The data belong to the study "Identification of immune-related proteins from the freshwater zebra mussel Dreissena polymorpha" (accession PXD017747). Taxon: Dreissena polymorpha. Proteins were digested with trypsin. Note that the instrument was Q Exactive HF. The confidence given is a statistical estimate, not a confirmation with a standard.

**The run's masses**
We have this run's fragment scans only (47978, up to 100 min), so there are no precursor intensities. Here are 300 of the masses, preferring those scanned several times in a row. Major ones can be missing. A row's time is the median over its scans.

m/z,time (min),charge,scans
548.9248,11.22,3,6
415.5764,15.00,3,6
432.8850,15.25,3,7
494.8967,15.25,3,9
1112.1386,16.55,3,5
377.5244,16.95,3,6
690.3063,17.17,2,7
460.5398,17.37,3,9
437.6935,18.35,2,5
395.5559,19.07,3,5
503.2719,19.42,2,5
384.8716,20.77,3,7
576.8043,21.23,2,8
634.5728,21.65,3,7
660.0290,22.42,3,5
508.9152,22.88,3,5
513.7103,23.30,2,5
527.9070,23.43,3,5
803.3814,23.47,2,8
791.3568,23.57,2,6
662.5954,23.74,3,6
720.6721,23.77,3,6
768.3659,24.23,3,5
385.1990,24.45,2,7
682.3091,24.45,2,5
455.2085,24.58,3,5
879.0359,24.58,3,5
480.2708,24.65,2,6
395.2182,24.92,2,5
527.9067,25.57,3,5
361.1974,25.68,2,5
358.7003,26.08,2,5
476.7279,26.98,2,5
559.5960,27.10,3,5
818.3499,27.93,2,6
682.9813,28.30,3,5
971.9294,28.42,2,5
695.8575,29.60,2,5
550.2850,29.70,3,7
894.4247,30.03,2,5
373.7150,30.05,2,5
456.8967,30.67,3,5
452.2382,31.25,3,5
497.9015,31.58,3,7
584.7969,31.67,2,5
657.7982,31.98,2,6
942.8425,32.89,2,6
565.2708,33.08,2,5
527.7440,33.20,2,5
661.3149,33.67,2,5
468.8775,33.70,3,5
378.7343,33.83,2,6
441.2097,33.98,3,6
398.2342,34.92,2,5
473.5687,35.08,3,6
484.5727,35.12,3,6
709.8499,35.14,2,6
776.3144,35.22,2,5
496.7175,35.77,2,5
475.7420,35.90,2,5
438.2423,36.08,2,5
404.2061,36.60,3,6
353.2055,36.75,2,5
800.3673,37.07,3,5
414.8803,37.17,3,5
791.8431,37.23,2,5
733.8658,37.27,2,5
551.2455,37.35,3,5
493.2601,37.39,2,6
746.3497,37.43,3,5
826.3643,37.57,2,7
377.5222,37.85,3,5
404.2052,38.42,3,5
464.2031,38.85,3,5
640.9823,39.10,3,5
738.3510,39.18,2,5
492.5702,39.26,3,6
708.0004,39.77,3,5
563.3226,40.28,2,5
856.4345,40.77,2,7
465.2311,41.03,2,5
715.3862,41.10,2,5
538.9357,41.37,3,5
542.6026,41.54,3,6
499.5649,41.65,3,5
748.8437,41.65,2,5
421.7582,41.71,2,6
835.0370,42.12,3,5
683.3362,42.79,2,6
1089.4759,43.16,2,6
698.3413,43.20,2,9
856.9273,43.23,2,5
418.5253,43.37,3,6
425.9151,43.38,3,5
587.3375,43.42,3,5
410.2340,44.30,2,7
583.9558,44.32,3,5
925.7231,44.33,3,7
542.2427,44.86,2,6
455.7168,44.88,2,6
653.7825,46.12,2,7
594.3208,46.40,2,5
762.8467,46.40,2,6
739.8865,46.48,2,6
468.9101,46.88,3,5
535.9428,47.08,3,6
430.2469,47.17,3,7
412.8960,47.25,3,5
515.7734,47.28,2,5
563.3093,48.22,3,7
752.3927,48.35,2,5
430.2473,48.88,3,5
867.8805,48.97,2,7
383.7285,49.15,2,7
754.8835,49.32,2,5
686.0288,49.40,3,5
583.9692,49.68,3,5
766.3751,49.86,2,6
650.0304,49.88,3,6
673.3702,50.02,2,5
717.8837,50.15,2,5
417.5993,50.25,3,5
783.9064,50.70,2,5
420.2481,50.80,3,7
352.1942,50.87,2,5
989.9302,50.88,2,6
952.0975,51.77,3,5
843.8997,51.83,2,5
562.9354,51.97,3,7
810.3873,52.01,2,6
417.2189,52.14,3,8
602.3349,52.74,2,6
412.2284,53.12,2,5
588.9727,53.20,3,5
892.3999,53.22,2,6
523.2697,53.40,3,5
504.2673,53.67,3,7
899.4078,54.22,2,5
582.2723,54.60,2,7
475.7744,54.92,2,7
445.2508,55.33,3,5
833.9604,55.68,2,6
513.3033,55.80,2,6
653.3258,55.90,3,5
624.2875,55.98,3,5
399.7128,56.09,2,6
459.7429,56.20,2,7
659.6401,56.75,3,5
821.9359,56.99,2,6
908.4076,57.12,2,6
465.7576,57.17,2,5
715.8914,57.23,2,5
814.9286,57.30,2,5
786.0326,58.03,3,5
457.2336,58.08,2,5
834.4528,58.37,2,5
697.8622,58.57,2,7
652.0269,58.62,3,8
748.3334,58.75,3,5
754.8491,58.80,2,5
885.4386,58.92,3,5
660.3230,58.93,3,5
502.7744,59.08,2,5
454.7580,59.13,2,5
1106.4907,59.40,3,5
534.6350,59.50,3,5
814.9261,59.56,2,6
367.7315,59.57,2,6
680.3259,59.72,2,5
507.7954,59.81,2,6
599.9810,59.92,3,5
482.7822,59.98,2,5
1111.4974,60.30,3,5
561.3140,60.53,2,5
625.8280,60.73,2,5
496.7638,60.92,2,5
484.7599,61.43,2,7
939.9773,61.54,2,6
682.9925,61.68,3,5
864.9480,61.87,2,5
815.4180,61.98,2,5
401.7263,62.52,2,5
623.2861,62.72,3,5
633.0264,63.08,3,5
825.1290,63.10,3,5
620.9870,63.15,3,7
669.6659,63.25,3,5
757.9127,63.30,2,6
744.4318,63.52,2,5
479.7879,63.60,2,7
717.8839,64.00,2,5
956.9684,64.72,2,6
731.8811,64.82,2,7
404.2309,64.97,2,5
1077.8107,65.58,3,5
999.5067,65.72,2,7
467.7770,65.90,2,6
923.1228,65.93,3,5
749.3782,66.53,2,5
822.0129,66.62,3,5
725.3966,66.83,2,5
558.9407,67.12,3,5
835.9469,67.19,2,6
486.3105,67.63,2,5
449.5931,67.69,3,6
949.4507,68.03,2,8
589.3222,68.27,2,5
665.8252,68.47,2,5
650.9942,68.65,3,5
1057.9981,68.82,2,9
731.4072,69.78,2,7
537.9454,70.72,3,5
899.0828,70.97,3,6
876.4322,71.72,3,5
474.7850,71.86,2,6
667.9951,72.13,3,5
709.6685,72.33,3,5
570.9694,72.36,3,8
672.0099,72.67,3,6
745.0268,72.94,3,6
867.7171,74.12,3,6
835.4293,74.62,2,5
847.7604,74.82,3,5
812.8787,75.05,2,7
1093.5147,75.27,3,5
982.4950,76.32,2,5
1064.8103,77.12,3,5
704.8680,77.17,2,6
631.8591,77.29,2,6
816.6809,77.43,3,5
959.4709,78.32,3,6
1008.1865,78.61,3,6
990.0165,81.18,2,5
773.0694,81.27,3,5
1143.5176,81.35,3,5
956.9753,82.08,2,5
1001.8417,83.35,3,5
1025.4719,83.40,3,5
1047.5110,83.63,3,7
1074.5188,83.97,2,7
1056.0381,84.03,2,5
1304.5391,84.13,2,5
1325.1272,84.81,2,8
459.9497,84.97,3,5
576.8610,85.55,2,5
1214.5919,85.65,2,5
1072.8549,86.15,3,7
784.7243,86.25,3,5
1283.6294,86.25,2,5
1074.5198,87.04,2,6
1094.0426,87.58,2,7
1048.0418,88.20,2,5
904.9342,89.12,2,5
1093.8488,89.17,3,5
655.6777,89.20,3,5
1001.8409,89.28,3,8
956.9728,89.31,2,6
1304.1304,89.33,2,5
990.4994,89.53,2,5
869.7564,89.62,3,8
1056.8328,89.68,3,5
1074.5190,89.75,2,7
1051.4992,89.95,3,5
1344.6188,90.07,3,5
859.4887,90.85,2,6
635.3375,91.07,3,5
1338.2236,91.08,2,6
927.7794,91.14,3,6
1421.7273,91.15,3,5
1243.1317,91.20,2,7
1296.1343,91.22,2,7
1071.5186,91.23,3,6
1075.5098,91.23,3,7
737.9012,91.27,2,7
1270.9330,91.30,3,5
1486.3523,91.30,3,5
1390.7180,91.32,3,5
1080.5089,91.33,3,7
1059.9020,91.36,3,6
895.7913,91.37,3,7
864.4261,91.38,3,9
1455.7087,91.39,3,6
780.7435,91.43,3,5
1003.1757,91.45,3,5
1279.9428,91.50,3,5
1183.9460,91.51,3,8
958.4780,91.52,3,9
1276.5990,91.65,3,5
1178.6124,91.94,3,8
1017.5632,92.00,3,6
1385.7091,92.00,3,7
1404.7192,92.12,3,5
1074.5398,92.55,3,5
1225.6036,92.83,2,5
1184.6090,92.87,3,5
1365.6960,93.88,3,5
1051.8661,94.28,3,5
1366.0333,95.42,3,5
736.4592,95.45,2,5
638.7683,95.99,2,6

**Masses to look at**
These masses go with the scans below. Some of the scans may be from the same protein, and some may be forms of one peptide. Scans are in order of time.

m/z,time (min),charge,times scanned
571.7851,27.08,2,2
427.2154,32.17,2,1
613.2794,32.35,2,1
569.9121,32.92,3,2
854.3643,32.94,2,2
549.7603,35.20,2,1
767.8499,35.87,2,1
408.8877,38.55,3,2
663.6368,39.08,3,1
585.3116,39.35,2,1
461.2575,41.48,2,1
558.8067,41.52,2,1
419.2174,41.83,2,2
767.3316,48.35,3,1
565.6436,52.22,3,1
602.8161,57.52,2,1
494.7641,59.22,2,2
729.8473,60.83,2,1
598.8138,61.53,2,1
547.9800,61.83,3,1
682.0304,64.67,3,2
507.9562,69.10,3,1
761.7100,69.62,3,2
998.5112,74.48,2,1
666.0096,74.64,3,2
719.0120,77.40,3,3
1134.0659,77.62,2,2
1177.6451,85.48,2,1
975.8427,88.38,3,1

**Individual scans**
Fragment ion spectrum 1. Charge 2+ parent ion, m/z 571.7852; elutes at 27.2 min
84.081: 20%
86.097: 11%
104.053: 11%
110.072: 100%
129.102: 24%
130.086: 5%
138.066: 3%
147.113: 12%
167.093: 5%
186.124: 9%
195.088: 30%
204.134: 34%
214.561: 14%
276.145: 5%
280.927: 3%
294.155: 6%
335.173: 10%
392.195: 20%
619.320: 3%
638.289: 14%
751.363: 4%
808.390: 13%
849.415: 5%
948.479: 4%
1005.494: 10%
Interpretation: HGVETNLGMGK
Match probability: 0.99
Protein: Malate dehydrogenase (DPMN_015917, A0A9D4S426)
Peak identities: 147.113 -> y1; 204.134 -> y2; 335.173 -> y3; 392.195 -> y4; 619.320 -> y6; 849.415 -> y8; 948.479 -> y9; 1005.494 -> y10; 195.088 -> b2; 294.155 -> b3; 638.289 -> b6; 751.363 -> b7; 808.390 -> b8; 129.102 -> y1-18; 130.086 -> y1-17; 186.124 -> y2-18; 276.145 -> b3-18; 167.093 -> a2; 84.081 -> imm(K-17); 86.097 -> imm(L/I); 104.053 -> imm(M); 110.072 -> imm(H)

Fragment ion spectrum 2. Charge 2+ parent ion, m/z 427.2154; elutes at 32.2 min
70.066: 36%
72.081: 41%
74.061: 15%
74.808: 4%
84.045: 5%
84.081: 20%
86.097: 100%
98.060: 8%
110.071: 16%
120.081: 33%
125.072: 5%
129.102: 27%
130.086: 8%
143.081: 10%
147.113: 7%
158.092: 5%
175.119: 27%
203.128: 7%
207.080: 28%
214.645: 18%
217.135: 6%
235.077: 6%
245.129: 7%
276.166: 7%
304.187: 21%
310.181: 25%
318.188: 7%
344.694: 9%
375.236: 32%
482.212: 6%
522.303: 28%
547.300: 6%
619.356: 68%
Interpretation: M(+15.99)SPFVTR
Match probability: 0.90
Protein: Malate dehydrogenase (DPMN_015917, A0A9D4S426)
Peak identities: 175.119 -> y1; 276.166 -> y2; 375.236 -> y3; 522.303 -> y4; 619.356 -> y5; 310.181 -> y5(2+); 235.077 -> b2; 158.092 -> y1-17; 344.694 -> y6-18(2+); 207.080 -> a2; 217.135 -> internal-PF-28; 245.129 -> internal-PF; 70.066 -> imm(P); 72.081 -> imm(V); 74.061 -> imm(T); 120.081 -> imm(F)

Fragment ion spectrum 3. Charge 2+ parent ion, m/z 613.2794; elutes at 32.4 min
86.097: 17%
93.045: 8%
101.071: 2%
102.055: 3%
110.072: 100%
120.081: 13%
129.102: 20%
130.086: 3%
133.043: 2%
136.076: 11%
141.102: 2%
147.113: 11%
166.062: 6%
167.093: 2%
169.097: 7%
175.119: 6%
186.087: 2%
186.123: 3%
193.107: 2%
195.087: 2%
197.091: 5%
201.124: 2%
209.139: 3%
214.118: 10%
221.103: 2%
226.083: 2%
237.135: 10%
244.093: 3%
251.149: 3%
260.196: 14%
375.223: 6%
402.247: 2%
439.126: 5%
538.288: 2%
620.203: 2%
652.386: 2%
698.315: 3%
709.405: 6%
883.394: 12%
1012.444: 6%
Interpretation: VNEGQC(+57.02)YDLK
Match probability: 0.99
Protein: C1q domain-containing protein (DPMN_138227, A0A9D4G437)
Peak identities: 147.113 -> y1; 260.196 -> y2; 375.223 -> y3; 538.288 -> y4; 698.315 -> y5; 883.394 -> y7; 1012.444 -> y8; 214.118 -> b2; 129.102 -> y1-18; 130.086 -> y1-17; 197.091 -> b2-17; 186.123 -> a2; 439.126 -> internal-C(+57.02)YD; 86.097 -> imm(L/I); 101.071 -> imm(Q); 102.055 -> imm(E); 133.043 -> imm(C(cam)); 136.076 -> imm(Y)

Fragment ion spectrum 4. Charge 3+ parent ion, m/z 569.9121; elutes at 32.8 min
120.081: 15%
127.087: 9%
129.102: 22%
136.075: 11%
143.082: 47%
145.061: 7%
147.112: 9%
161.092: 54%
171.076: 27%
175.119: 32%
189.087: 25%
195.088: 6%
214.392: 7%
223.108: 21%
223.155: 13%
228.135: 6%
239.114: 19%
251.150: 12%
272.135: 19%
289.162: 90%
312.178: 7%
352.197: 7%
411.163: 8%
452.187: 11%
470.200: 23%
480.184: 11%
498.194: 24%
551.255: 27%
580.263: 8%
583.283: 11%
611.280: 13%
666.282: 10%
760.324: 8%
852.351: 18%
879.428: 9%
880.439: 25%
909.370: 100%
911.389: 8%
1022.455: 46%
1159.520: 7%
Interpretation: STSGDTHLGGEDFDNR
Match probability: 0.99
Protein: Heat shock protein 70 (DPMN_076441, A0A9D3YM93)
Peak identities: 175.119 -> y1; 289.162 -> y2; 551.255 -> y4; 666.282 -> y5; 852.351 -> y7; 909.370 -> y8; 1022.455 -> y9; 1159.520 -> y10; 580.263 -> y10(2+); 760.324 -> y14(2+); 189.087 -> b2; 272.135 -> y2-17; 171.076 -> b2-18; 161.092 -> a2; 145.061 -> internal-SG; 223.155 -> internal-HL-28; 228.135 -> internal-LGG; 239.114 -> internal-TH; 251.150 -> internal-HL; 352.197 -> internal-THL; 411.163 -> internal-GDTH; 120.081 -> imm(F)

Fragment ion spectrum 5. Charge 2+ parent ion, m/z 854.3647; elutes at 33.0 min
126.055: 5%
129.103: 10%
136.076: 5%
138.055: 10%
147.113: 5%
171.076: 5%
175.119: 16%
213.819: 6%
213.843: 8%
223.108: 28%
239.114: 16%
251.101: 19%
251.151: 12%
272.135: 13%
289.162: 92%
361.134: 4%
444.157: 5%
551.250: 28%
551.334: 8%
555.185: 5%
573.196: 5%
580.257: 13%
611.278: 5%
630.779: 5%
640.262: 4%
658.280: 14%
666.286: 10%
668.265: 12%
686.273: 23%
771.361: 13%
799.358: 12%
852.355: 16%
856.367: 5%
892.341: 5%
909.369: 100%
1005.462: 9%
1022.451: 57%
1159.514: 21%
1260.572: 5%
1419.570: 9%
The same neutral mass as scan 4, in a different charge state and at about the same time. Recurring here: scan 4's y2, y4, y5, y7, y8, y9, y10 and y10(2+).
Interpretation: STSGDTHLGGEDFDNR
Match probability: 0.99
Protein: Heat shock protein 70 (DPMN_076441, A0A9D3YM93)
Peak identities: 175.119 -> y1; 289.162 -> y2; 551.250 -> y4; 666.286 -> y5; 852.355 -> y7; 909.369 -> y8; 1022.451 -> y9; 1159.514 -> y10; 580.257 -> y10(2+); 1260.572 -> y11; 630.779 -> y11(2+); 686.273 -> b7; 799.358 -> b8; 856.367 -> b9; 1419.570 -> b14; 272.135 -> y2-17; 892.341 -> y8-17; 171.076 -> b2-18; 668.265 -> b7-18; 658.280 -> a7; 771.361 -> a8; 239.114 -> internal-TH; 251.151 -> internal-HL; 361.134 -> internal-TSGD

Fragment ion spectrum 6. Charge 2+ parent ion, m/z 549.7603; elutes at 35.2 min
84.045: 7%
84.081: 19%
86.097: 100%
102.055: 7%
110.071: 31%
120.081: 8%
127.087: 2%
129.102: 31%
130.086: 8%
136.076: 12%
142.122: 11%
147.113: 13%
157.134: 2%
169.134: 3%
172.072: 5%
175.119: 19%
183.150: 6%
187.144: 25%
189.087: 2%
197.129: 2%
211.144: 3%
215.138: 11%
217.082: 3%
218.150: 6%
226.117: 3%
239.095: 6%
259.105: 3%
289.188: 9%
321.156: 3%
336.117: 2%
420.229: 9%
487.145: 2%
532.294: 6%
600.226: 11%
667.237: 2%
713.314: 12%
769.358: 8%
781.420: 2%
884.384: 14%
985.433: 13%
Interpretation: ITDGYEMAAK
Match probability: 0.99
Protein: T-complex protein 1 subunit epsilon (DPMN_078867, A0A9D3YRZ6)
Peak identities: 147.113 -> y1; 218.150 -> y2; 289.188 -> y3; 420.229 -> y4; 769.358 -> y7; 884.384 -> y8; 985.433 -> y9; 215.138 -> b2; 129.102 -> y1-18; 130.086 -> y1-17; 197.129 -> b2-18; 187.144 -> a2; 189.087 -> internal-TD-28; 217.082 -> internal-TD; 336.117 -> internal-DGY; 84.045 -> imm(E-18); 84.081 -> imm(K-17); 86.097 -> imm(L/I); 102.055 -> imm(E); 136.076 -> imm(Y)

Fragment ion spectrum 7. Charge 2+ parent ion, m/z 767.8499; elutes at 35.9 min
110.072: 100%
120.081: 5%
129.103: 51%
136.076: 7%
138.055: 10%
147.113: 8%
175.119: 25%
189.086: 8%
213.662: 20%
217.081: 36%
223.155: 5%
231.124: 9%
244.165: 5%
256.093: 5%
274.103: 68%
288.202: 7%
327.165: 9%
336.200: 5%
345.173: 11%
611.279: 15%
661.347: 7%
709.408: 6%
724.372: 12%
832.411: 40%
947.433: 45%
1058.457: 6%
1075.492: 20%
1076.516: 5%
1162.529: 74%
Interpretation: TDGVSQDGNC(+57.02)NVLR
Match probability: 0.99
Protein: F5/8 type C domain-containing protein (DPMN_003957, A0A9D4MPW6)
Peak identities: 175.119 -> y1; 288.202 -> y2; 661.347 -> y5; 832.411 -> y7; 947.433 -> y8; 1075.492 -> y9; 1162.529 -> y10; 217.081 -> b2; 274.103 -> b3; 1058.457 -> y9-17; 256.093 -> b3-18; 189.086 -> a2

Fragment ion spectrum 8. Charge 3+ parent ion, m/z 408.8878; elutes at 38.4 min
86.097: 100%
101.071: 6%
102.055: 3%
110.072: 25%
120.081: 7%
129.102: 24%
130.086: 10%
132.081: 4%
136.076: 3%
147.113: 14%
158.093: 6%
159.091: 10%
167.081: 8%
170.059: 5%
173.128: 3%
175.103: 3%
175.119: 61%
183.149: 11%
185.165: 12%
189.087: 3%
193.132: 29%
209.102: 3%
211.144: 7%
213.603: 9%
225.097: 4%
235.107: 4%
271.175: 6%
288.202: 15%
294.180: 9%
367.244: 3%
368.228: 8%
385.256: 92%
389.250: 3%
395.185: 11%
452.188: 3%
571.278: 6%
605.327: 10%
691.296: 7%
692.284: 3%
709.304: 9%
Interpretation: WAHSGTSIPLR
Match probability: 0.90
Protein: C-type lectin domain-containing protein (DPMN_100964, A0A9D4LK73)
Peak identities: 175.119 -> y1; 288.202 -> y2; 385.256 -> y3; 193.132 -> y3(2+); 395.185 -> b3; 158.093 -> y1-17; 271.175 -> y2-17; 367.244 -> y3-18; 368.228 -> y3-17; 189.087 -> b3-18(2+); 709.304 -> b7-18; 183.149 -> internal-IP-28; 209.102 -> internal-AH; 211.144 -> internal-IP; 225.097 -> internal-HS; 86.097 -> imm(L/I); 110.072 -> imm(H); 159.091 -> imm(W)

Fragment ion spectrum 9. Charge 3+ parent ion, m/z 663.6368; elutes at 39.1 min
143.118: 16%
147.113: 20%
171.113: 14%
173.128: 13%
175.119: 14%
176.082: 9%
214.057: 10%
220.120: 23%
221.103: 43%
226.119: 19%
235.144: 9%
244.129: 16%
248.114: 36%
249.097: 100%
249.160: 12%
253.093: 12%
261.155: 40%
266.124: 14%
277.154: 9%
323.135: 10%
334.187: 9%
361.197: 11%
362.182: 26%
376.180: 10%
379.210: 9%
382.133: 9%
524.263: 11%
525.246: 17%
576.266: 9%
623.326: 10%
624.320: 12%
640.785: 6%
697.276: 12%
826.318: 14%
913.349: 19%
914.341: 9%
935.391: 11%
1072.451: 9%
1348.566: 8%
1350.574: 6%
Interpretation: QHIYVFEHDESEVDNK
Match probability: 0.99
Protein: Uncharacterized protein (DPMN_153675, A0A9D4FJS1)
Peak identities: 147.113 -> y1; 261.155 -> y2; 376.180 -> y3; 935.391 -> y8; 1072.451 -> y9; 1348.566 -> y11; 266.124 -> b2; 379.210 -> b3; 244.129 -> y2-17; 248.114 -> b2-18; 249.097 -> b2-17; 361.197 -> b3-18; 362.182 -> b3-17; 524.263 -> b4-18; 525.246 -> b4-17; 623.326 -> b5-18; 624.320 -> b5-17; 576.266 -> b9-18(2+); 640.785 -> b10-18(2+); 249.160 -> internal-IY-28; 253.093 -> internal-HD; 277.154 -> internal-IY; 382.133 -> internal-EHD

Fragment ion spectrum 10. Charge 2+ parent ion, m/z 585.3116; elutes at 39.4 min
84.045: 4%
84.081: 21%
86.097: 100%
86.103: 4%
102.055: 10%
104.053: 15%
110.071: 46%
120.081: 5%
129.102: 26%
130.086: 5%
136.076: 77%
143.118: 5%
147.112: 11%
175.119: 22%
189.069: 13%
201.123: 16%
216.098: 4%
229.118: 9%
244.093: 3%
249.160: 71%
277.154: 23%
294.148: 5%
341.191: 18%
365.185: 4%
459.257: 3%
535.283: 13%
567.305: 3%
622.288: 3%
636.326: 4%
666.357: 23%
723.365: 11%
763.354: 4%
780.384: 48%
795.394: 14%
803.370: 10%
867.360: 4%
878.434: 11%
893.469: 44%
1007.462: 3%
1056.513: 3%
Interpretation: LYLGSTGTTTR
Match probability: 0.99
Protein: F5/8 type C domain-containing protein (DPMN_003957, A0A9D4MPW6)
Peak identities: 175.119 -> y1; 535.283 -> y5; 636.326 -> y6; 723.365 -> y7; 780.384 -> y8; 893.469 -> y9; 277.154 -> b2; 763.354 -> y8-17; 249.160 -> a2; 86.097 -> imm(L/I); 136.076 -> imm(Y)

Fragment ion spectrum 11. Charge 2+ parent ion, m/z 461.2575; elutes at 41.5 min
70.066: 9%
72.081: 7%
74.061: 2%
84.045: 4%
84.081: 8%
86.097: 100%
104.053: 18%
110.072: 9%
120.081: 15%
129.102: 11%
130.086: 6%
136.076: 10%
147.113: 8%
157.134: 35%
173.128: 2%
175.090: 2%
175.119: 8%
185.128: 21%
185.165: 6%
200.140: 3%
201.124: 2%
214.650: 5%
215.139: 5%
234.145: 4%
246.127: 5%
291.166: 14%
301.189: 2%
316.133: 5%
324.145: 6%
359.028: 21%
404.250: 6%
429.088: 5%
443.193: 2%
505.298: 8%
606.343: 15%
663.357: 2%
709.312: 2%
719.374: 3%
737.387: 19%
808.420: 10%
Interpretation: LAMTTLGSK
Match probability: 0.99
Protein: T-complex protein 1 subunit epsilon (DPMN_078867, A0A9D3YRZ6)
Peak identities: 147.113 -> y1; 234.145 -> y2; 291.166 -> y3; 404.250 -> y4; 505.298 -> y5; 606.343 -> y6; 737.387 -> y7; 808.420 -> y8; 185.128 -> b2; 129.102 -> y1-18; 130.086 -> y1-17; 719.374 -> y7-18; 157.134 -> a2; 215.139 -> internal-TL; 74.061 -> imm(T); 84.081 -> imm(K-17); 86.097 -> imm(L/I); 104.053 -> imm(M)

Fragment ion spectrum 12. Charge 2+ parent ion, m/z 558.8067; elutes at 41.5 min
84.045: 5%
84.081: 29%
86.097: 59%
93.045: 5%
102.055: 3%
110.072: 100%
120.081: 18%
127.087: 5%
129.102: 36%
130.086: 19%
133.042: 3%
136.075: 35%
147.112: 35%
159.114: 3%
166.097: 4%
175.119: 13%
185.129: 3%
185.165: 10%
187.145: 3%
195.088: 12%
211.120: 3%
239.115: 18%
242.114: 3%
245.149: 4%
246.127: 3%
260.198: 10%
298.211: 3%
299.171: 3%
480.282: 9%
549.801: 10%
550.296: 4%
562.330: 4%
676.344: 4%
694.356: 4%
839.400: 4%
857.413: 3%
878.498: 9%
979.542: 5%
Interpretation: HTLAVDGYIK
Match probability: 0.99
Protein: F5/8 type C domain-containing protein (DPMN_003957, A0A9D4MPW6)
Peak identities: 147.112 -> y1; 260.198 -> y2; 480.282 -> y4; 878.498 -> y8; 979.542 -> y9; 239.115 -> b2; 694.356 -> b7; 857.413 -> b8; 129.102 -> y1-18; 130.086 -> y1-17; 676.344 -> b7-18; 839.400 -> b8-18; 211.120 -> a2; 549.801 -> parent-18(2+); 550.296 -> parent-17(2+); 185.129 -> internal-LA; 84.081 -> imm(K-17); 86.097 -> imm(L/I); 110.072 -> imm(H); 136.075 -> imm(Y)

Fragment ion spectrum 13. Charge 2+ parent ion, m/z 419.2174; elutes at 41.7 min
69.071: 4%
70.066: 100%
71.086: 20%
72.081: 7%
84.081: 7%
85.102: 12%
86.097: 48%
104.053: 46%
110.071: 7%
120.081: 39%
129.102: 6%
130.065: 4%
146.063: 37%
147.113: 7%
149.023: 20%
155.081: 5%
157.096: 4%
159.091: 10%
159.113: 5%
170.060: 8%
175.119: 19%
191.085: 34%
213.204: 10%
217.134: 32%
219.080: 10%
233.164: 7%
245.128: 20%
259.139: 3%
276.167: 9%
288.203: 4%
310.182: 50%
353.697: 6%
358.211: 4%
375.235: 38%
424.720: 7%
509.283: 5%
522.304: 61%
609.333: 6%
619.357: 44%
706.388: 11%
Against scan 2, the neutral mass is about 16.00 Da lighter. The peaks in common include that scan's y1, y2, y3, y4, y5 and y5(2+). Shifted by that mass: that scan's b2 to 219.080.
Interpretation: MSPFVTR
Match probability: 0.95
Protein: Malate dehydrogenase (DPMN_015917, A0A9D4S426)
Peak identities: 175.119 -> y1; 276.167 -> y2; 375.235 -> y3; 522.304 -> y4; 619.357 -> y5; 310.182 -> y5(2+); 706.388 -> y6; 353.697 -> y6(2+); 219.080 -> b2; 259.139 -> y2-17; 358.211 -> y3-17; 191.085 -> a2; 217.134 -> internal-PF-28; 245.128 -> internal-PF; 70.066 -> imm(P); 72.081 -> imm(V); 104.053 -> imm(M); 120.081 -> imm(F)

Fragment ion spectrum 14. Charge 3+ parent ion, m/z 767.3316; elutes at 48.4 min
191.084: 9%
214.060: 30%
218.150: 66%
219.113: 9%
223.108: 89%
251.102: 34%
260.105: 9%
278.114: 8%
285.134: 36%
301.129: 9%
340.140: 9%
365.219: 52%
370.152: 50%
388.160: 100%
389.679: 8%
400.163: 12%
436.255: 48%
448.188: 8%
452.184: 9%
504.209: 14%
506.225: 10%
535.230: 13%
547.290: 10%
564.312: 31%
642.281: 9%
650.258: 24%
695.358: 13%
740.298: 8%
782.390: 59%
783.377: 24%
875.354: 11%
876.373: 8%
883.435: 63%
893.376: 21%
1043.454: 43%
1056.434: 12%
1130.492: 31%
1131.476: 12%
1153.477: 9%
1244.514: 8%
Interpretation: SYHYENYADVC(+57.02)VSM(+15.99)QAFAK with an M+1 precursor
Match probability: 0.75
Could also be: SYH(+15.99)YENYADVC(+57.02)VSMQAFAK with an M+1 precursor (0.10)
Protein: C1q domain-containing protein (DPMN_192666, A0A9D3Y545)
Peak identities for the first candidate: 218.150 -> y2; 365.219 -> y3; 436.255 -> y4; 564.312 -> y5; 251.102 -> b2; 388.160 -> b3; 547.290 -> y5-17; 370.152 -> b3-18; 223.108 -> a2; 219.113 -> internal-AF; 260.105 -> internal-VC(+57.02); 278.114 -> internal-NY; 301.129 -> internal-YH

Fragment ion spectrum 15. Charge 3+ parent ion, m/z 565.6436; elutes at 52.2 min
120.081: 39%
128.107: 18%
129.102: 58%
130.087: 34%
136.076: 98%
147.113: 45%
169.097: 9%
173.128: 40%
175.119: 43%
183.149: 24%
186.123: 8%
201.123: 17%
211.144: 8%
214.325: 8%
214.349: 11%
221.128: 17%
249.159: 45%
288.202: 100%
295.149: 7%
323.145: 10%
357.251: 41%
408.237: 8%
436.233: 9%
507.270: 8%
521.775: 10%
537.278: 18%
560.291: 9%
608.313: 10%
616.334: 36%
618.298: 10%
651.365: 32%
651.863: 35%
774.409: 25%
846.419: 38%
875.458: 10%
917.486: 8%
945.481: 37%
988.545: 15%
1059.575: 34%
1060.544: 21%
Interpretation: VTGGAHLALTGTNVDLR
Match probability: 0.99
Protein: F5/8 type C domain-containing protein (DPMN_003957, A0A9D4MPW6)
Peak identities: 175.119 -> y1; 288.202 -> y2; 616.334 -> y5; 774.409 -> y7; 875.458 -> y8; 988.545 -> y9; 1059.575 -> y10; 201.123 -> b2; 521.775 -> y10-17(2+); 173.128 -> a2; 323.145 -> internal-GGAH

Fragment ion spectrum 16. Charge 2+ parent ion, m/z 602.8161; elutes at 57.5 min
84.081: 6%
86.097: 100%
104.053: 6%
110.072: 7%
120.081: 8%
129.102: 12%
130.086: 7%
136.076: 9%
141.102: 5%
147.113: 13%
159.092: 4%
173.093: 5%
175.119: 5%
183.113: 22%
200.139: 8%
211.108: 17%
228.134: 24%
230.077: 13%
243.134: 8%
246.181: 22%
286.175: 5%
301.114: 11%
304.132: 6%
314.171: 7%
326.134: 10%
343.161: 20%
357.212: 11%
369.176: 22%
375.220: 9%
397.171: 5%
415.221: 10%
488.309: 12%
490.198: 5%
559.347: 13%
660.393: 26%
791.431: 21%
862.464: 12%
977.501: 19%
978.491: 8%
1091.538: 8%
Interpretation: LNDAMTALEVK
Match probability: 0.99
Protein: C1q domain-containing protein (DPMN_192666, A0A9D3Y545)
Peak identities: 147.113 -> y1; 246.181 -> y2; 375.220 -> y3; 488.309 -> y4; 559.347 -> y5; 660.393 -> y6; 791.431 -> y7; 862.464 -> y8; 977.501 -> y9; 1091.538 -> y10; 228.134 -> b2; 343.161 -> b3; 129.102 -> y1-18; 130.086 -> y1-17; 357.212 -> y3-18; 211.108 -> b2-17; 326.134 -> b3-17; 397.171 -> b4-17; 200.139 -> a2; 173.093 -> internal-TA; 230.077 -> internal-ND; 243.134 -> internal-LE; 286.175 -> internal-TAL; 301.114 -> internal-NDA; 304.132 -> internal-AMT; 314.171 -> internal-ALE; 415.221 -> internal-TALE; 84.081 -> imm(K-17); 86.097 -> imm(L/I); 104.053 -> imm(M)

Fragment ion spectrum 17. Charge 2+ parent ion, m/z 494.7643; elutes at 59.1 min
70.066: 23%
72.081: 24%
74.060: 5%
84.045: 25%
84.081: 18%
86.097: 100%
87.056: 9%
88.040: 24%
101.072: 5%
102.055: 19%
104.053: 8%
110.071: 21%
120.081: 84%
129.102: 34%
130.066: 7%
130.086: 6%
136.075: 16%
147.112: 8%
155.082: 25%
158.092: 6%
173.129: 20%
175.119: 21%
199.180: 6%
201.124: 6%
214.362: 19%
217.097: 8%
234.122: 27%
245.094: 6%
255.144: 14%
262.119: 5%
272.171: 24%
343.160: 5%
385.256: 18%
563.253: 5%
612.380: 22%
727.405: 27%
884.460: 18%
Interpretation: NFDNIIPR
Match probability: 0.98
Protein: SMB domain-containing protein (DPMN_010738, A0A9D4S179)
Peak identities: 175.119 -> y1; 272.171 -> y2; 385.256 -> y3; 612.380 -> y5; 727.405 -> y6; 262.119 -> b2; 158.092 -> y1-17; 255.144 -> y2-17; 245.094 -> b2-17; 87.056 -> a1; 234.122 -> a2; 343.160 -> internal-DNI; 70.066 -> imm(P); 86.097 -> imm(L/I); 88.040 -> imm(D); 120.081 -> imm(F)

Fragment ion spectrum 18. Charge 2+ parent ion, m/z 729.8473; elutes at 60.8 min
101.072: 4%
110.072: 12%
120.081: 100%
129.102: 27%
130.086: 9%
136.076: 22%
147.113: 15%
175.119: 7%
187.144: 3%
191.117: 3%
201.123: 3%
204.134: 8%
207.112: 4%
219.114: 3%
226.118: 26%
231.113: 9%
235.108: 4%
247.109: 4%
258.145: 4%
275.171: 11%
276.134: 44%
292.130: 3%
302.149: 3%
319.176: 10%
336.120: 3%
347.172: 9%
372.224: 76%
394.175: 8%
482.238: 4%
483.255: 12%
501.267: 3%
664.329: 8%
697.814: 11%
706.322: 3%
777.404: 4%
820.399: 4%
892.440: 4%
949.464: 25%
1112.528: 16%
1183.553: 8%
Interpretation: AGFAYGDIYEPQK
Match probability: 0.99
Protein: F5/8 type C domain-containing protein (DPMN_003957, A0A9D4MPW6)
Peak identities: 147.113 -> y1; 275.171 -> y2; 372.224 -> y3; 501.267 -> y4; 664.329 -> y5; 892.440 -> y7; 949.464 -> y8; 1112.528 -> y9; 1183.553 -> y10; 276.134 -> b3; 347.172 -> b4; 129.102 -> y1-18; 130.086 -> y1-17; 258.145 -> y2-17; 483.255 -> y4-18; 101.072 -> a2; 319.176 -> a4; 191.117 -> internal-FA-28; 207.112 -> internal-AY-28; 219.114 -> internal-FA; 226.118 -> internal-PQ; 235.108 -> internal-AY; 292.130 -> internal-AYG; 336.120 -> internal-YGD; 120.081 -> imm(F); 136.076 -> imm(Y)

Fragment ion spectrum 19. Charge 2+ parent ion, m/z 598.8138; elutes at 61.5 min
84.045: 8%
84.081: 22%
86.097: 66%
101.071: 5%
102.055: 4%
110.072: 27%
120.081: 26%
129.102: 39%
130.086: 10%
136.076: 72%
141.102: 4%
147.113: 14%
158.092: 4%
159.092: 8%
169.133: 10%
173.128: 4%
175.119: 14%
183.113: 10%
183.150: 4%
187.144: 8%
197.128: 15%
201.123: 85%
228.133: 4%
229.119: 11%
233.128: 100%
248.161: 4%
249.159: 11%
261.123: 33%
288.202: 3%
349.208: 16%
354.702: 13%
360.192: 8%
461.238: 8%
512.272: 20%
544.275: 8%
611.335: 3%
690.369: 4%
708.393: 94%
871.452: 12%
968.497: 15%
Interpretation: DLPYPVYTTK
Match probability: 0.99
Protein: F5/8 type C domain-containing protein (DPMN_003957, A0A9D4MPW6)
Peak identities: 147.113 -> y1; 248.161 -> y2; 349.208 -> y3; 512.272 -> y4; 611.335 -> y5; 708.393 -> y6; 354.702 -> y6(2+); 871.452 -> y7; 229.119 -> b2; 129.102 -> y1-18; 130.086 -> y1-17; 201.123 -> a2; 169.133 -> internal-PV-28; 197.128 -> internal-PV; 233.128 -> internal-PY-28; 261.123 -> internal-PY; 360.192 -> internal-YPV; 461.238 -> internal-PVYT; 84.081 -> imm(K-17); 86.097 -> imm(L/I); 136.076 -> imm(Y)

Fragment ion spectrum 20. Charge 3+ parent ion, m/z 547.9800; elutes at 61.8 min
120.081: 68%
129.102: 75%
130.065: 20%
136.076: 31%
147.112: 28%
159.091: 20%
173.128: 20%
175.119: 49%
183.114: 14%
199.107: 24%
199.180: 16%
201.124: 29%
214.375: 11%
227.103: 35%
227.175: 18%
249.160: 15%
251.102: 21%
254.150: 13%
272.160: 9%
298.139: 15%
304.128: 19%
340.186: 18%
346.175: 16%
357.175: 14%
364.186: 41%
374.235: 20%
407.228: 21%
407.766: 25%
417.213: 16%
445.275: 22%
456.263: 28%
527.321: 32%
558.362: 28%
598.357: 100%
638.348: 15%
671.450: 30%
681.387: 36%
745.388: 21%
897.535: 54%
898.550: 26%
Interpretation: KLVDAAM(+15.99)PELLANIK
Match probability: 0.99
Protein: Malate dehydrogenase (DPMN_015917, A0A9D4S426)
Peak identities: 147.112 -> y1; 374.235 -> y3; 445.275 -> y4; 558.362 -> y5; 671.450 -> y6; 897.535 -> y8; 527.321 -> b5; 598.357 -> b6; 745.388 -> b7; 129.102 -> y1-18; 681.387 -> b7-64; 340.186 -> internal-PEL; 357.175 -> internal-VDAA; 638.348 -> internal-PELLAN

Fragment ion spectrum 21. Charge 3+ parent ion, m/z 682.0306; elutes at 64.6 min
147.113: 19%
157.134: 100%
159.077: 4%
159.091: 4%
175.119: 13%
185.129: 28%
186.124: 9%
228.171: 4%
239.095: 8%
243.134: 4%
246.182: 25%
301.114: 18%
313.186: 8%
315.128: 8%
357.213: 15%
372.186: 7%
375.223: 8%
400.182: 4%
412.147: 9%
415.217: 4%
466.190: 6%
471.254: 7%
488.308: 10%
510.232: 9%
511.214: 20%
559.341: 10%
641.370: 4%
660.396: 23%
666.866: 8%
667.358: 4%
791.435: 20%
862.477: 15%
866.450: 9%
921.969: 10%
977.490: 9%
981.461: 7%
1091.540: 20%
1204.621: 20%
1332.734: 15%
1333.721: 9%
Against scan 16, this peptide measures about 839.45 Da heavier. The peaks in common include that scan's y3, y4, y5, y6, y7, y8, y9 and y10.
Interpretation: AIQGENVKLNDAMTALEVK
Match probability: 0.99
Protein: C1q domain-containing protein (DPMN_192666, A0A9D3Y545)
Peak identities: 147.113 -> y1; 246.182 -> y2; 375.223 -> y3; 488.308 -> y4; 559.341 -> y5; 660.396 -> y6; 791.435 -> y7; 862.477 -> y8; 977.490 -> y9; 1091.540 -> y10; 1204.621 -> y11; 1332.734 -> y12; 666.866 -> y12(2+); 866.450 -> y16(2+); 185.129 -> b2; 313.186 -> b3; 228.171 -> y2-18; 357.213 -> y3-18; 921.969 -> y17-17(2+); 157.134 -> a2; 243.134 -> internal-LE; 301.114 -> internal-GEN; 315.128 -> internal-QGE; 400.182 -> internal-GENV; 415.217 -> internal-TALE; 471.254 -> internal-ENVK

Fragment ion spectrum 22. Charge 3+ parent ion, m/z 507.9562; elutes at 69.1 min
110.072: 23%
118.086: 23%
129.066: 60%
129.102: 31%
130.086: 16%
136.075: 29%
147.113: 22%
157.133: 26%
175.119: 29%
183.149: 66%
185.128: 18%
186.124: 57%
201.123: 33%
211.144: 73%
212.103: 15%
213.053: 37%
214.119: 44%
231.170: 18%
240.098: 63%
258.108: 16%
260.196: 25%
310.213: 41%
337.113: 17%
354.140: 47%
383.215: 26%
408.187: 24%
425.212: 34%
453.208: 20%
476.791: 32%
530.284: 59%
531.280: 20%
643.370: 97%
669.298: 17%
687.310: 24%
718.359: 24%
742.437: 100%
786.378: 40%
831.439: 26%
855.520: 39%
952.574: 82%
Interpretation: EQNVVPLVIFHAR
Match probability: 0.99
Protein: C1q domain-containing protein (DPMN_192666, A0A9D3Y545)
Peak identities: 175.119 -> y1; 383.215 -> y3; 530.284 -> y4; 643.370 -> y5; 742.437 -> y6; 855.520 -> y7; 952.574 -> y8; 476.791 -> y8(2+); 258.108 -> b2; 240.098 -> b2-18; 354.140 -> b3-18; 453.208 -> b4-18; 183.149 -> internal-PL-28; 186.124 -> internal-NV-28; 211.144 -> internal-PL; 214.119 -> internal-NV; 310.213 -> internal-VPL; 110.072 -> imm(H)

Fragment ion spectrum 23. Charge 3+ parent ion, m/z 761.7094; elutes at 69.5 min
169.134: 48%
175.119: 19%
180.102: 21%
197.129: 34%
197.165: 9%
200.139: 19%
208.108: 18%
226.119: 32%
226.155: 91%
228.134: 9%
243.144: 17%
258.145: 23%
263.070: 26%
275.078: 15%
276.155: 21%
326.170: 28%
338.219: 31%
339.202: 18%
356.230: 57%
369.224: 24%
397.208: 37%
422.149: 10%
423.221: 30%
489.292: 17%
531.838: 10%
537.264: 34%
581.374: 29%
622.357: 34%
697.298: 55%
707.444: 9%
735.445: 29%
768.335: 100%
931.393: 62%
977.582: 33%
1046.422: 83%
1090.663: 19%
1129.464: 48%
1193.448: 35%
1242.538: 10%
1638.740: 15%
Interpretation: KNLPKPVDALM(+15.99)EYAC(+57.02)NFEK
Match probability: 0.99
Protein: Alpha-macroglobulin receptor-binding domain-containing protein (DPMN_092859, A0A9D4L2A4)
Peak identities: 276.155 -> y2; 423.221 -> y3; 537.264 -> y4; 697.298 -> y5; 768.335 -> y6; 931.393 -> y7; 243.144 -> b2; 356.230 -> b3; 581.374 -> b5; 258.145 -> y2-18; 1638.740 -> y14-64; 226.119 -> b2-17; 338.219 -> b3-18; 339.202 -> b3-17; 169.134 -> internal-PV-28; 197.129 -> internal-PV; 200.139 -> internal-NL-28; 226.155 -> internal-PK; 228.134 -> internal-NL; 275.078 -> internal-C(+57.02)N; 422.149 -> internal-C(+57.02)NF

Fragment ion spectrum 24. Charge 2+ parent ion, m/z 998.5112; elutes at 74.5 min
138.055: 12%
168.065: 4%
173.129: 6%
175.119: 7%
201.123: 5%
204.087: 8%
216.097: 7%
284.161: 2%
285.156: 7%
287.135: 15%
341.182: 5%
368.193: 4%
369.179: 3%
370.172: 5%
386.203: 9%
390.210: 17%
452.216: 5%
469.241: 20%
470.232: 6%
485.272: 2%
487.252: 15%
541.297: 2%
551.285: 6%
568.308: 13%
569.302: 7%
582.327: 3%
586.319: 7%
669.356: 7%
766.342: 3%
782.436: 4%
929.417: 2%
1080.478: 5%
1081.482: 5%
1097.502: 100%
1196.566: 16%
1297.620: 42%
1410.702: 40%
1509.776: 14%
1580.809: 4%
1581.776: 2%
Interpretation: TVTNAVITVPAYFNDSQR
Match probability: 0.99
Protein: Heat shock protein 70 (DPMN_076441, A0A9D3YM93)
Peak identities: 175.119 -> y1; 390.210 -> y3; 766.342 -> y6; 929.417 -> y7; 1097.502 -> y9; 1196.566 -> y10; 1297.620 -> y11; 1410.702 -> y12; 1509.776 -> y13; 1580.809 -> y14; 201.123 -> b2; 487.252 -> b5; 586.319 -> b6; 1080.478 -> y9-17; 284.161 -> b3-18; 469.241 -> b5-18; 568.308 -> b6-18; 782.436 -> b8-18; 173.129 -> a2; 216.097 -> internal-TN; 285.156 -> internal-NAV; 287.135 -> internal-TNA; 386.203 -> internal-VTNA; 1081.482 -> y9-17 iso1

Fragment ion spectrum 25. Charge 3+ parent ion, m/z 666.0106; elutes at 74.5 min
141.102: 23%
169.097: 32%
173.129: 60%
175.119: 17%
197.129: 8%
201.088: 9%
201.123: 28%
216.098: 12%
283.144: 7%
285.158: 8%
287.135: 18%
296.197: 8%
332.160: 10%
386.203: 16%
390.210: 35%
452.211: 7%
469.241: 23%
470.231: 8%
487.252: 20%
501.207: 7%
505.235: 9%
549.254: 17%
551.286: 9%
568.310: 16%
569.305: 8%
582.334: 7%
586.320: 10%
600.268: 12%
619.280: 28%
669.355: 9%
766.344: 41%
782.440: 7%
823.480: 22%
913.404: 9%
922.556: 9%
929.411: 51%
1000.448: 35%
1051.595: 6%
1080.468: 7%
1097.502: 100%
The same neutral mass as scan 24, in a different charge state and at about the same time. Shared peaks include that scan's b2, b5, b6, y1, y3, y6, y7 and y9.
Interpretation: TVTNAVITVPAYFNDSQR
Match probability: 0.99
Protein: Heat shock protein 70 (DPMN_076441, A0A9D3YM93)
Peak identities: 175.119 -> y1; 390.210 -> y3; 505.235 -> y4; 619.280 -> y5; 766.344 -> y6; 929.411 -> y7; 1000.448 -> y8; 1097.502 -> y9; 549.254 -> y9(2+); 201.123 -> b2; 487.252 -> b5; 586.320 -> b6; 1080.468 -> y9-17; 469.241 -> b5-18; 568.310 -> b6-18; 782.440 -> b8-18; 173.129 -> a2; 141.102 -> internal-PA-28; 169.097 -> internal-PA; 197.129 -> internal-VP; 216.098 -> internal-TN; 285.158 -> internal-NAV; 287.135 -> internal-TNA; 332.160 -> internal-PAY; 386.203 -> internal-VTNA

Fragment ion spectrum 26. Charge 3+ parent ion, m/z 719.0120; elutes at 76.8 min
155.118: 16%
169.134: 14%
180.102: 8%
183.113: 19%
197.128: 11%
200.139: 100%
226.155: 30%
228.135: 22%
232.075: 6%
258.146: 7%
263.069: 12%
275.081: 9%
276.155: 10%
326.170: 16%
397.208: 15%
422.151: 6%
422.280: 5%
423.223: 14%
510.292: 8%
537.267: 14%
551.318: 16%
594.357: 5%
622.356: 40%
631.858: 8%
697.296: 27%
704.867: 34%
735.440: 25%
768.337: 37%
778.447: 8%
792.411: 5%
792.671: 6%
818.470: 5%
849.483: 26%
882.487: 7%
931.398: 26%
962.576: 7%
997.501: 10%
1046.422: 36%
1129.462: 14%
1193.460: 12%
Compared with scan 23, this peptide measures about 128.09 Da lighter. The peaks in common include that scan's y2, y3, y4, y5, y6 and y7. Shifted by that mass: scan 23's b3 to 228.135 (b2 here).
Interpretation: NLPKPVDALM(+15.99)EYAC(+57.02)NFEK
Match probability: 0.90
Protein: Alpha-macroglobulin receptor-binding domain-containing protein (DPMN_092859, A0A9D4L2A4)
Peak identities: 276.155 -> y2; 423.223 -> y3; 537.267 -> y4; 697.296 -> y5; 768.337 -> y6; 931.398 -> y7; 228.135 -> b2; 258.146 -> y2-18; 200.139 -> a2; 422.151 -> internal-C(+57.02)NF

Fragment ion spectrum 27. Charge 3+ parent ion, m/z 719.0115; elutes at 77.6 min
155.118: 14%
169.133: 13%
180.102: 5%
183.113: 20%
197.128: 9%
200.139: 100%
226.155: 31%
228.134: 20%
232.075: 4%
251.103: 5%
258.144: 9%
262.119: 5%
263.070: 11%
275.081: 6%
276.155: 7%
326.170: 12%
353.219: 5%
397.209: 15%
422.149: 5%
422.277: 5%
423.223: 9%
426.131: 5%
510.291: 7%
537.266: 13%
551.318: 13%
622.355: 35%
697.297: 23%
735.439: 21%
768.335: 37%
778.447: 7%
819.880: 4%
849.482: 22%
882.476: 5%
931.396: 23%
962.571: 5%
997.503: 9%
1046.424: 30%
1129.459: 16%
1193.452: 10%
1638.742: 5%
The same precursor as scan 26. Recurring here: that scan's b2, y2, y3, y4, y5, y6 and y7.
Interpretation: NLPKPVDALM(+15.99)EYAC(+57.02)NFEK
Match probability: 0.90
Protein: Alpha-macroglobulin receptor-binding domain-containing protein (DPMN_092859, A0A9D4L2A4)
Peak identities: 276.155 -> y2; 423.223 -> y3; 537.266 -> y4; 697.297 -> y5; 768.335 -> y6; 931.396 -> y7; 228.134 -> b2; 258.144 -> y2-18; 1638.742 -> y14-64; 200.139 -> a2; 169.133 -> internal-PV-28; 197.128 -> internal-PV; 226.155 -> internal-PK; 232.075 -> internal-AC(+57.02); 262.119 -> internal-NF; 275.081 -> internal-C(+57.02)N; 422.149 -> internal-C(+57.02)NF; 422.277 -> internal-PKPV

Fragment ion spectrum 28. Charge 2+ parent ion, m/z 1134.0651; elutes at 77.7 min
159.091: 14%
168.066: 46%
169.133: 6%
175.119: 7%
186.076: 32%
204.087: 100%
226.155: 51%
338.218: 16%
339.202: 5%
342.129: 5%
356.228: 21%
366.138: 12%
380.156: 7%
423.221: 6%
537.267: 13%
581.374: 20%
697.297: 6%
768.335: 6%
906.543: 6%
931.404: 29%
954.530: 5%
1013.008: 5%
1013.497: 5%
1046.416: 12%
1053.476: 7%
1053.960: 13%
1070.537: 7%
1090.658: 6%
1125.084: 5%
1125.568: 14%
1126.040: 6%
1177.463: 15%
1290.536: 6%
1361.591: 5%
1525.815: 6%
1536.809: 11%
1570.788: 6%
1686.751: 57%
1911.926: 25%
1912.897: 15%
Compared with scan 23, this peptide measures about 15.99 Da lighter. The peaks in common include that scan's b3, b5, y3, y4, y5, y6 and y7.
Interpretation: KNLPKPVDALMEYAC(+57.02)NFEK
Match probability: 0.90
Protein: Alpha-macroglobulin receptor-binding domain-containing protein (DPMN_092859, A0A9D4L2A4)
Peak identities: 423.221 -> y3; 537.267 -> y4; 697.297 -> y5; 768.335 -> y6; 931.404 -> y7; 1686.751 -> y14; 1911.926 -> y16; 1013.008 -> y17(2+); 356.228 -> b3; 581.374 -> b5; 338.218 -> b3-18; 339.202 -> b3-17; 1125.568 -> parent-17(2+)

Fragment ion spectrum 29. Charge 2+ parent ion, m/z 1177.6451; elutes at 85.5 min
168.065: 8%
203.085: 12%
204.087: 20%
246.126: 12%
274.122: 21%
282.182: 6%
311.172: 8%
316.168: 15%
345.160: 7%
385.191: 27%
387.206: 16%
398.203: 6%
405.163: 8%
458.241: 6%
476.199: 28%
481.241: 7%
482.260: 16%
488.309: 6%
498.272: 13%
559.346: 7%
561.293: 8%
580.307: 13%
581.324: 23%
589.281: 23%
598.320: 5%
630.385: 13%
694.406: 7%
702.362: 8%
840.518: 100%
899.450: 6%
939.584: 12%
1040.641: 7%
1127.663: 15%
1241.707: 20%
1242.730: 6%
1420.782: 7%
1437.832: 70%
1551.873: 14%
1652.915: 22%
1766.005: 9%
Interpretation: AMIC(+57.02)IITNPVNSTVPIAAEVLK
Match probability: 0.99
Protein: Malate dehydrogenase (DPMN_015917, A0A9D4S426)
Peak identities: 488.309 -> y4; 559.346 -> y5; 630.385 -> y6; 840.518 -> y8; 939.584 -> y9; 1040.641 -> y10; 1127.663 -> y11; 1241.707 -> y12; 1437.832 -> y14; 1551.873 -> y15; 1652.915 -> y16; 1766.005 -> y17; 203.085 -> b2; 316.168 -> b3; 476.199 -> b4; 589.281 -> b5; 702.362 -> b6; 1420.782 -> y14-17; 899.450 -> b8-18; 561.293 -> a5; 246.126 -> internal-IC(+57.02)-28; 274.122 -> internal-IC(+57.02); 282.182 -> internal-PIA; 311.172 -> internal-NPV; 387.206 -> internal-IC(+57.02)I; 398.203 -> internal-PVNS; 405.163 -> internal-MIC(+57.02); 482.260 -> internal-PIAAE; 598.320 -> internal-PVNSTV

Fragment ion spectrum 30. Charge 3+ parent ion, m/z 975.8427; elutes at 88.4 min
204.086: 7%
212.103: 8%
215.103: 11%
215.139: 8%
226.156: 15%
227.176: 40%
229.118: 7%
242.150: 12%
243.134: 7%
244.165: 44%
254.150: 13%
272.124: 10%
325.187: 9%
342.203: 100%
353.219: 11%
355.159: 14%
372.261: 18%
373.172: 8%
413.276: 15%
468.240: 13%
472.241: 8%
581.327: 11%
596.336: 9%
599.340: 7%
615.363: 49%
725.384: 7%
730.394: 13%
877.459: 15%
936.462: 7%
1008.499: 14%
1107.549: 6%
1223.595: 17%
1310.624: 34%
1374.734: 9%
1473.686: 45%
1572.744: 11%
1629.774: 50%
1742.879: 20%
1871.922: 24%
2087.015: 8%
Interpretation: LLDVGTIQTIELGVYSSQMFDGWKPK
Match probability: 0.99
Protein: Uncharacterized protein (DPMN_153675, A0A9D4FJS1)
Peak identities: 244.165 -> y2; 372.261 -> y3; 615.363 -> y5; 730.394 -> y6; 877.459 -> y7; 1008.499 -> y8; 1223.595 -> y10; 1310.624 -> y11; 1473.686 -> y12; 1572.744 -> y13; 1629.774 -> y14; 936.462 -> y16(2+); 1107.549 -> y19(2+); 227.176 -> b2; 342.203 -> b3; 599.340 -> b6; 226.156 -> y2-18; 581.327 -> b6-18; 215.103 -> internal-DV; 215.139 -> internal-TI; 229.118 -> internal-LD; 242.150 -> internal-IQ; 243.134 -> internal-IE; 272.124 -> internal-DVG; 373.172 -> internal-DVGT; 472.241 -> internal-QTIE

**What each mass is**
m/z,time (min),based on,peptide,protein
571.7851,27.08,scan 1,HGVETNLGMGK,Malate dehydrogenase (A0A9D4S426)
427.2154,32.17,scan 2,M(+15.99)SPFVTR,Malate dehydrogenase (A0A9D4S426)
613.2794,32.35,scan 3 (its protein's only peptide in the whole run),VNEGQC(+57.02)YDLK,C1q domain-containing protein (A0A9D4G437) (rests on one peptide)
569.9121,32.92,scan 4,STSGDTHLGGEDFDNR,Heat shock protein 70 (A0A9D3YM93)
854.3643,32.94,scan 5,STSGDTHLGGEDFDNR,Heat shock protein 70 (A0A9D3YM93)
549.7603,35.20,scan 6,ITDGYEMAAK,T-complex protein 1 subunit epsilon (A0A9D3YRZ6)
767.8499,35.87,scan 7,TDGVSQDGNC(+57.02)NVLR,F5/8 type C domain-containing protein (A0A9D4MPW6)
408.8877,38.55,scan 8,WAHSGTSIPLR,C-type lectin domain-containing protein (A0A9D4LK73)
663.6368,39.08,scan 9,QHIYVFEHDESEVDNK,Uncharacterized protein (A0A9D4FJS1)
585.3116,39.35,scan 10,LYLGSTGTTTR,F5/8 type C domain-containing protein (A0A9D4MPW6)
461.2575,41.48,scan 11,LAMTTLGSK,T-complex protein 1 subunit epsilon (A0A9D3YRZ6)
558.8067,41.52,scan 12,HTLAVDGYIK,F5/8 type C domain-containing protein (A0A9D4MPW6)
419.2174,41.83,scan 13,MSPFVTR,Malate dehydrogenase (A0A9D4S426)
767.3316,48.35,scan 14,SYHYENYADVC(+57.02)VSM(+15.99)QAFAK with an M+1 precursor (site uncertain),C1q domain-containing protein (A0A9D3Y545)
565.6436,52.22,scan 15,VTGGAHLALTGTNVDLR,F5/8 type C domain-containing protein (A0A9D4MPW6)
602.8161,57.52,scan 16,LNDAMTALEVK,C1q domain-containing protein (A0A9D3Y545)
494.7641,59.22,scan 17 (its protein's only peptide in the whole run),NFDNIIPR,SMB domain-containing protein (A0A9D4S179) (rests on one peptide)
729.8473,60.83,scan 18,AGFAYGDIYEPQK,F5/8 type C domain-containing protein (A0A9D4MPW6)
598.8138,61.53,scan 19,DLPYPVYTTK,F5/8 type C domain-containing protein (A0A9D4MPW6)
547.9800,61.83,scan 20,KLVDAAM(+15.99)PELLANIK,Malate dehydrogenase (A0A9D4S426)
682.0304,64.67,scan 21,AIQGENVKLNDAMTALEVK,C1q domain-containing protein (A0A9D3Y545)
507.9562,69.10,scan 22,EQNVVPLVIFHAR,C1q domain-containing protein (A0A9D3Y545)
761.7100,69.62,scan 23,KNLPKPVDALM(+15.99)EYAC(+57.02)NFEK,Alpha-macroglobulin receptor-binding domain-containing protein (A0A9D4L2A4)
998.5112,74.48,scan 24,TVTNAVITVPAYFNDSQR,Heat shock protein 70 (A0A9D3YM93)
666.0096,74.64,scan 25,TVTNAVITVPAYFNDSQR,Heat shock protein 70 (A0A9D3YM93)
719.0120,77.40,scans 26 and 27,NLPKPVDALM(+15.99)EYAC(+57.02)NFEK,Alpha-macroglobulin receptor-binding domain-containing protein (A0A9D4L2A4)
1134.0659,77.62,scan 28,KNLPKPVDALMEYAC(+57.02)NFEK,Alpha-macroglobulin receptor-binding domain-containing protein (A0A9D4L2A4)
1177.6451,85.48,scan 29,AMIC(+57.02)IITNPVNSTVPIAAEVLK,Malate dehydrogenase (A0A9D4S426)
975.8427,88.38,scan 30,LLDVGTIQTIELGVYSSQMFDGWKPK,Uncharacterized protein (A0A9D4FJS1)

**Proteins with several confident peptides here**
- Scans 1, 2, 13, 20 and 29: 4 peptides of Malate dehydrogenase (DPMN_015917, A0A9D4S426). These scans cover residues 46-52, 135-156, 297-307 and 314-328 of its 337 residues.
- Scans 4, 5, 24 and 25: 2 peptides of Heat shock protein 70 (DPMN_076441, A0A9D3YM93). These scans cover residues 138-155 and 221-236 of its 445 residues.
- Scans 6 and 11: 2 peptides of T-complex protein 1 subunit epsilon (DPMN_078867, A0A9D3YRZ6). These scans cover residues 133-142 and 168-176 of its 541 residues.
- Scans 7, 10, 12, 15, 18 and 19: 6 peptides of F5/8 type C domain-containing protein (DPMN_003957, A0A9D4MPW6). These scans cover residues 249-258, 667-680, 1658-1674, 1748-1758, 2755-2767 and 3623-3632 of its 4935 residues.
- Scans 9 and 30: 2 peptides of Uncharacterized protein (DPMN_153675, A0A9D4FJS1). These scans cover residues 32-57 and 67-82 of its 163 residues.
- Scans 14, 16, 21 and 22: 4 peptides of C1q domain-containing protein (DPMN_192666, A0A9D3Y545). These scans cover residues 64-82, 128-140 and 212-230 of its 264 residues.
- Scans 23, 26, 27 and 28: 2 peptides of Alpha-macroglobulin receptor-binding domain-containing protein (DPMN_092859, A0A9D4L2A4). These scans cover residues 461-479 of its 598 residues.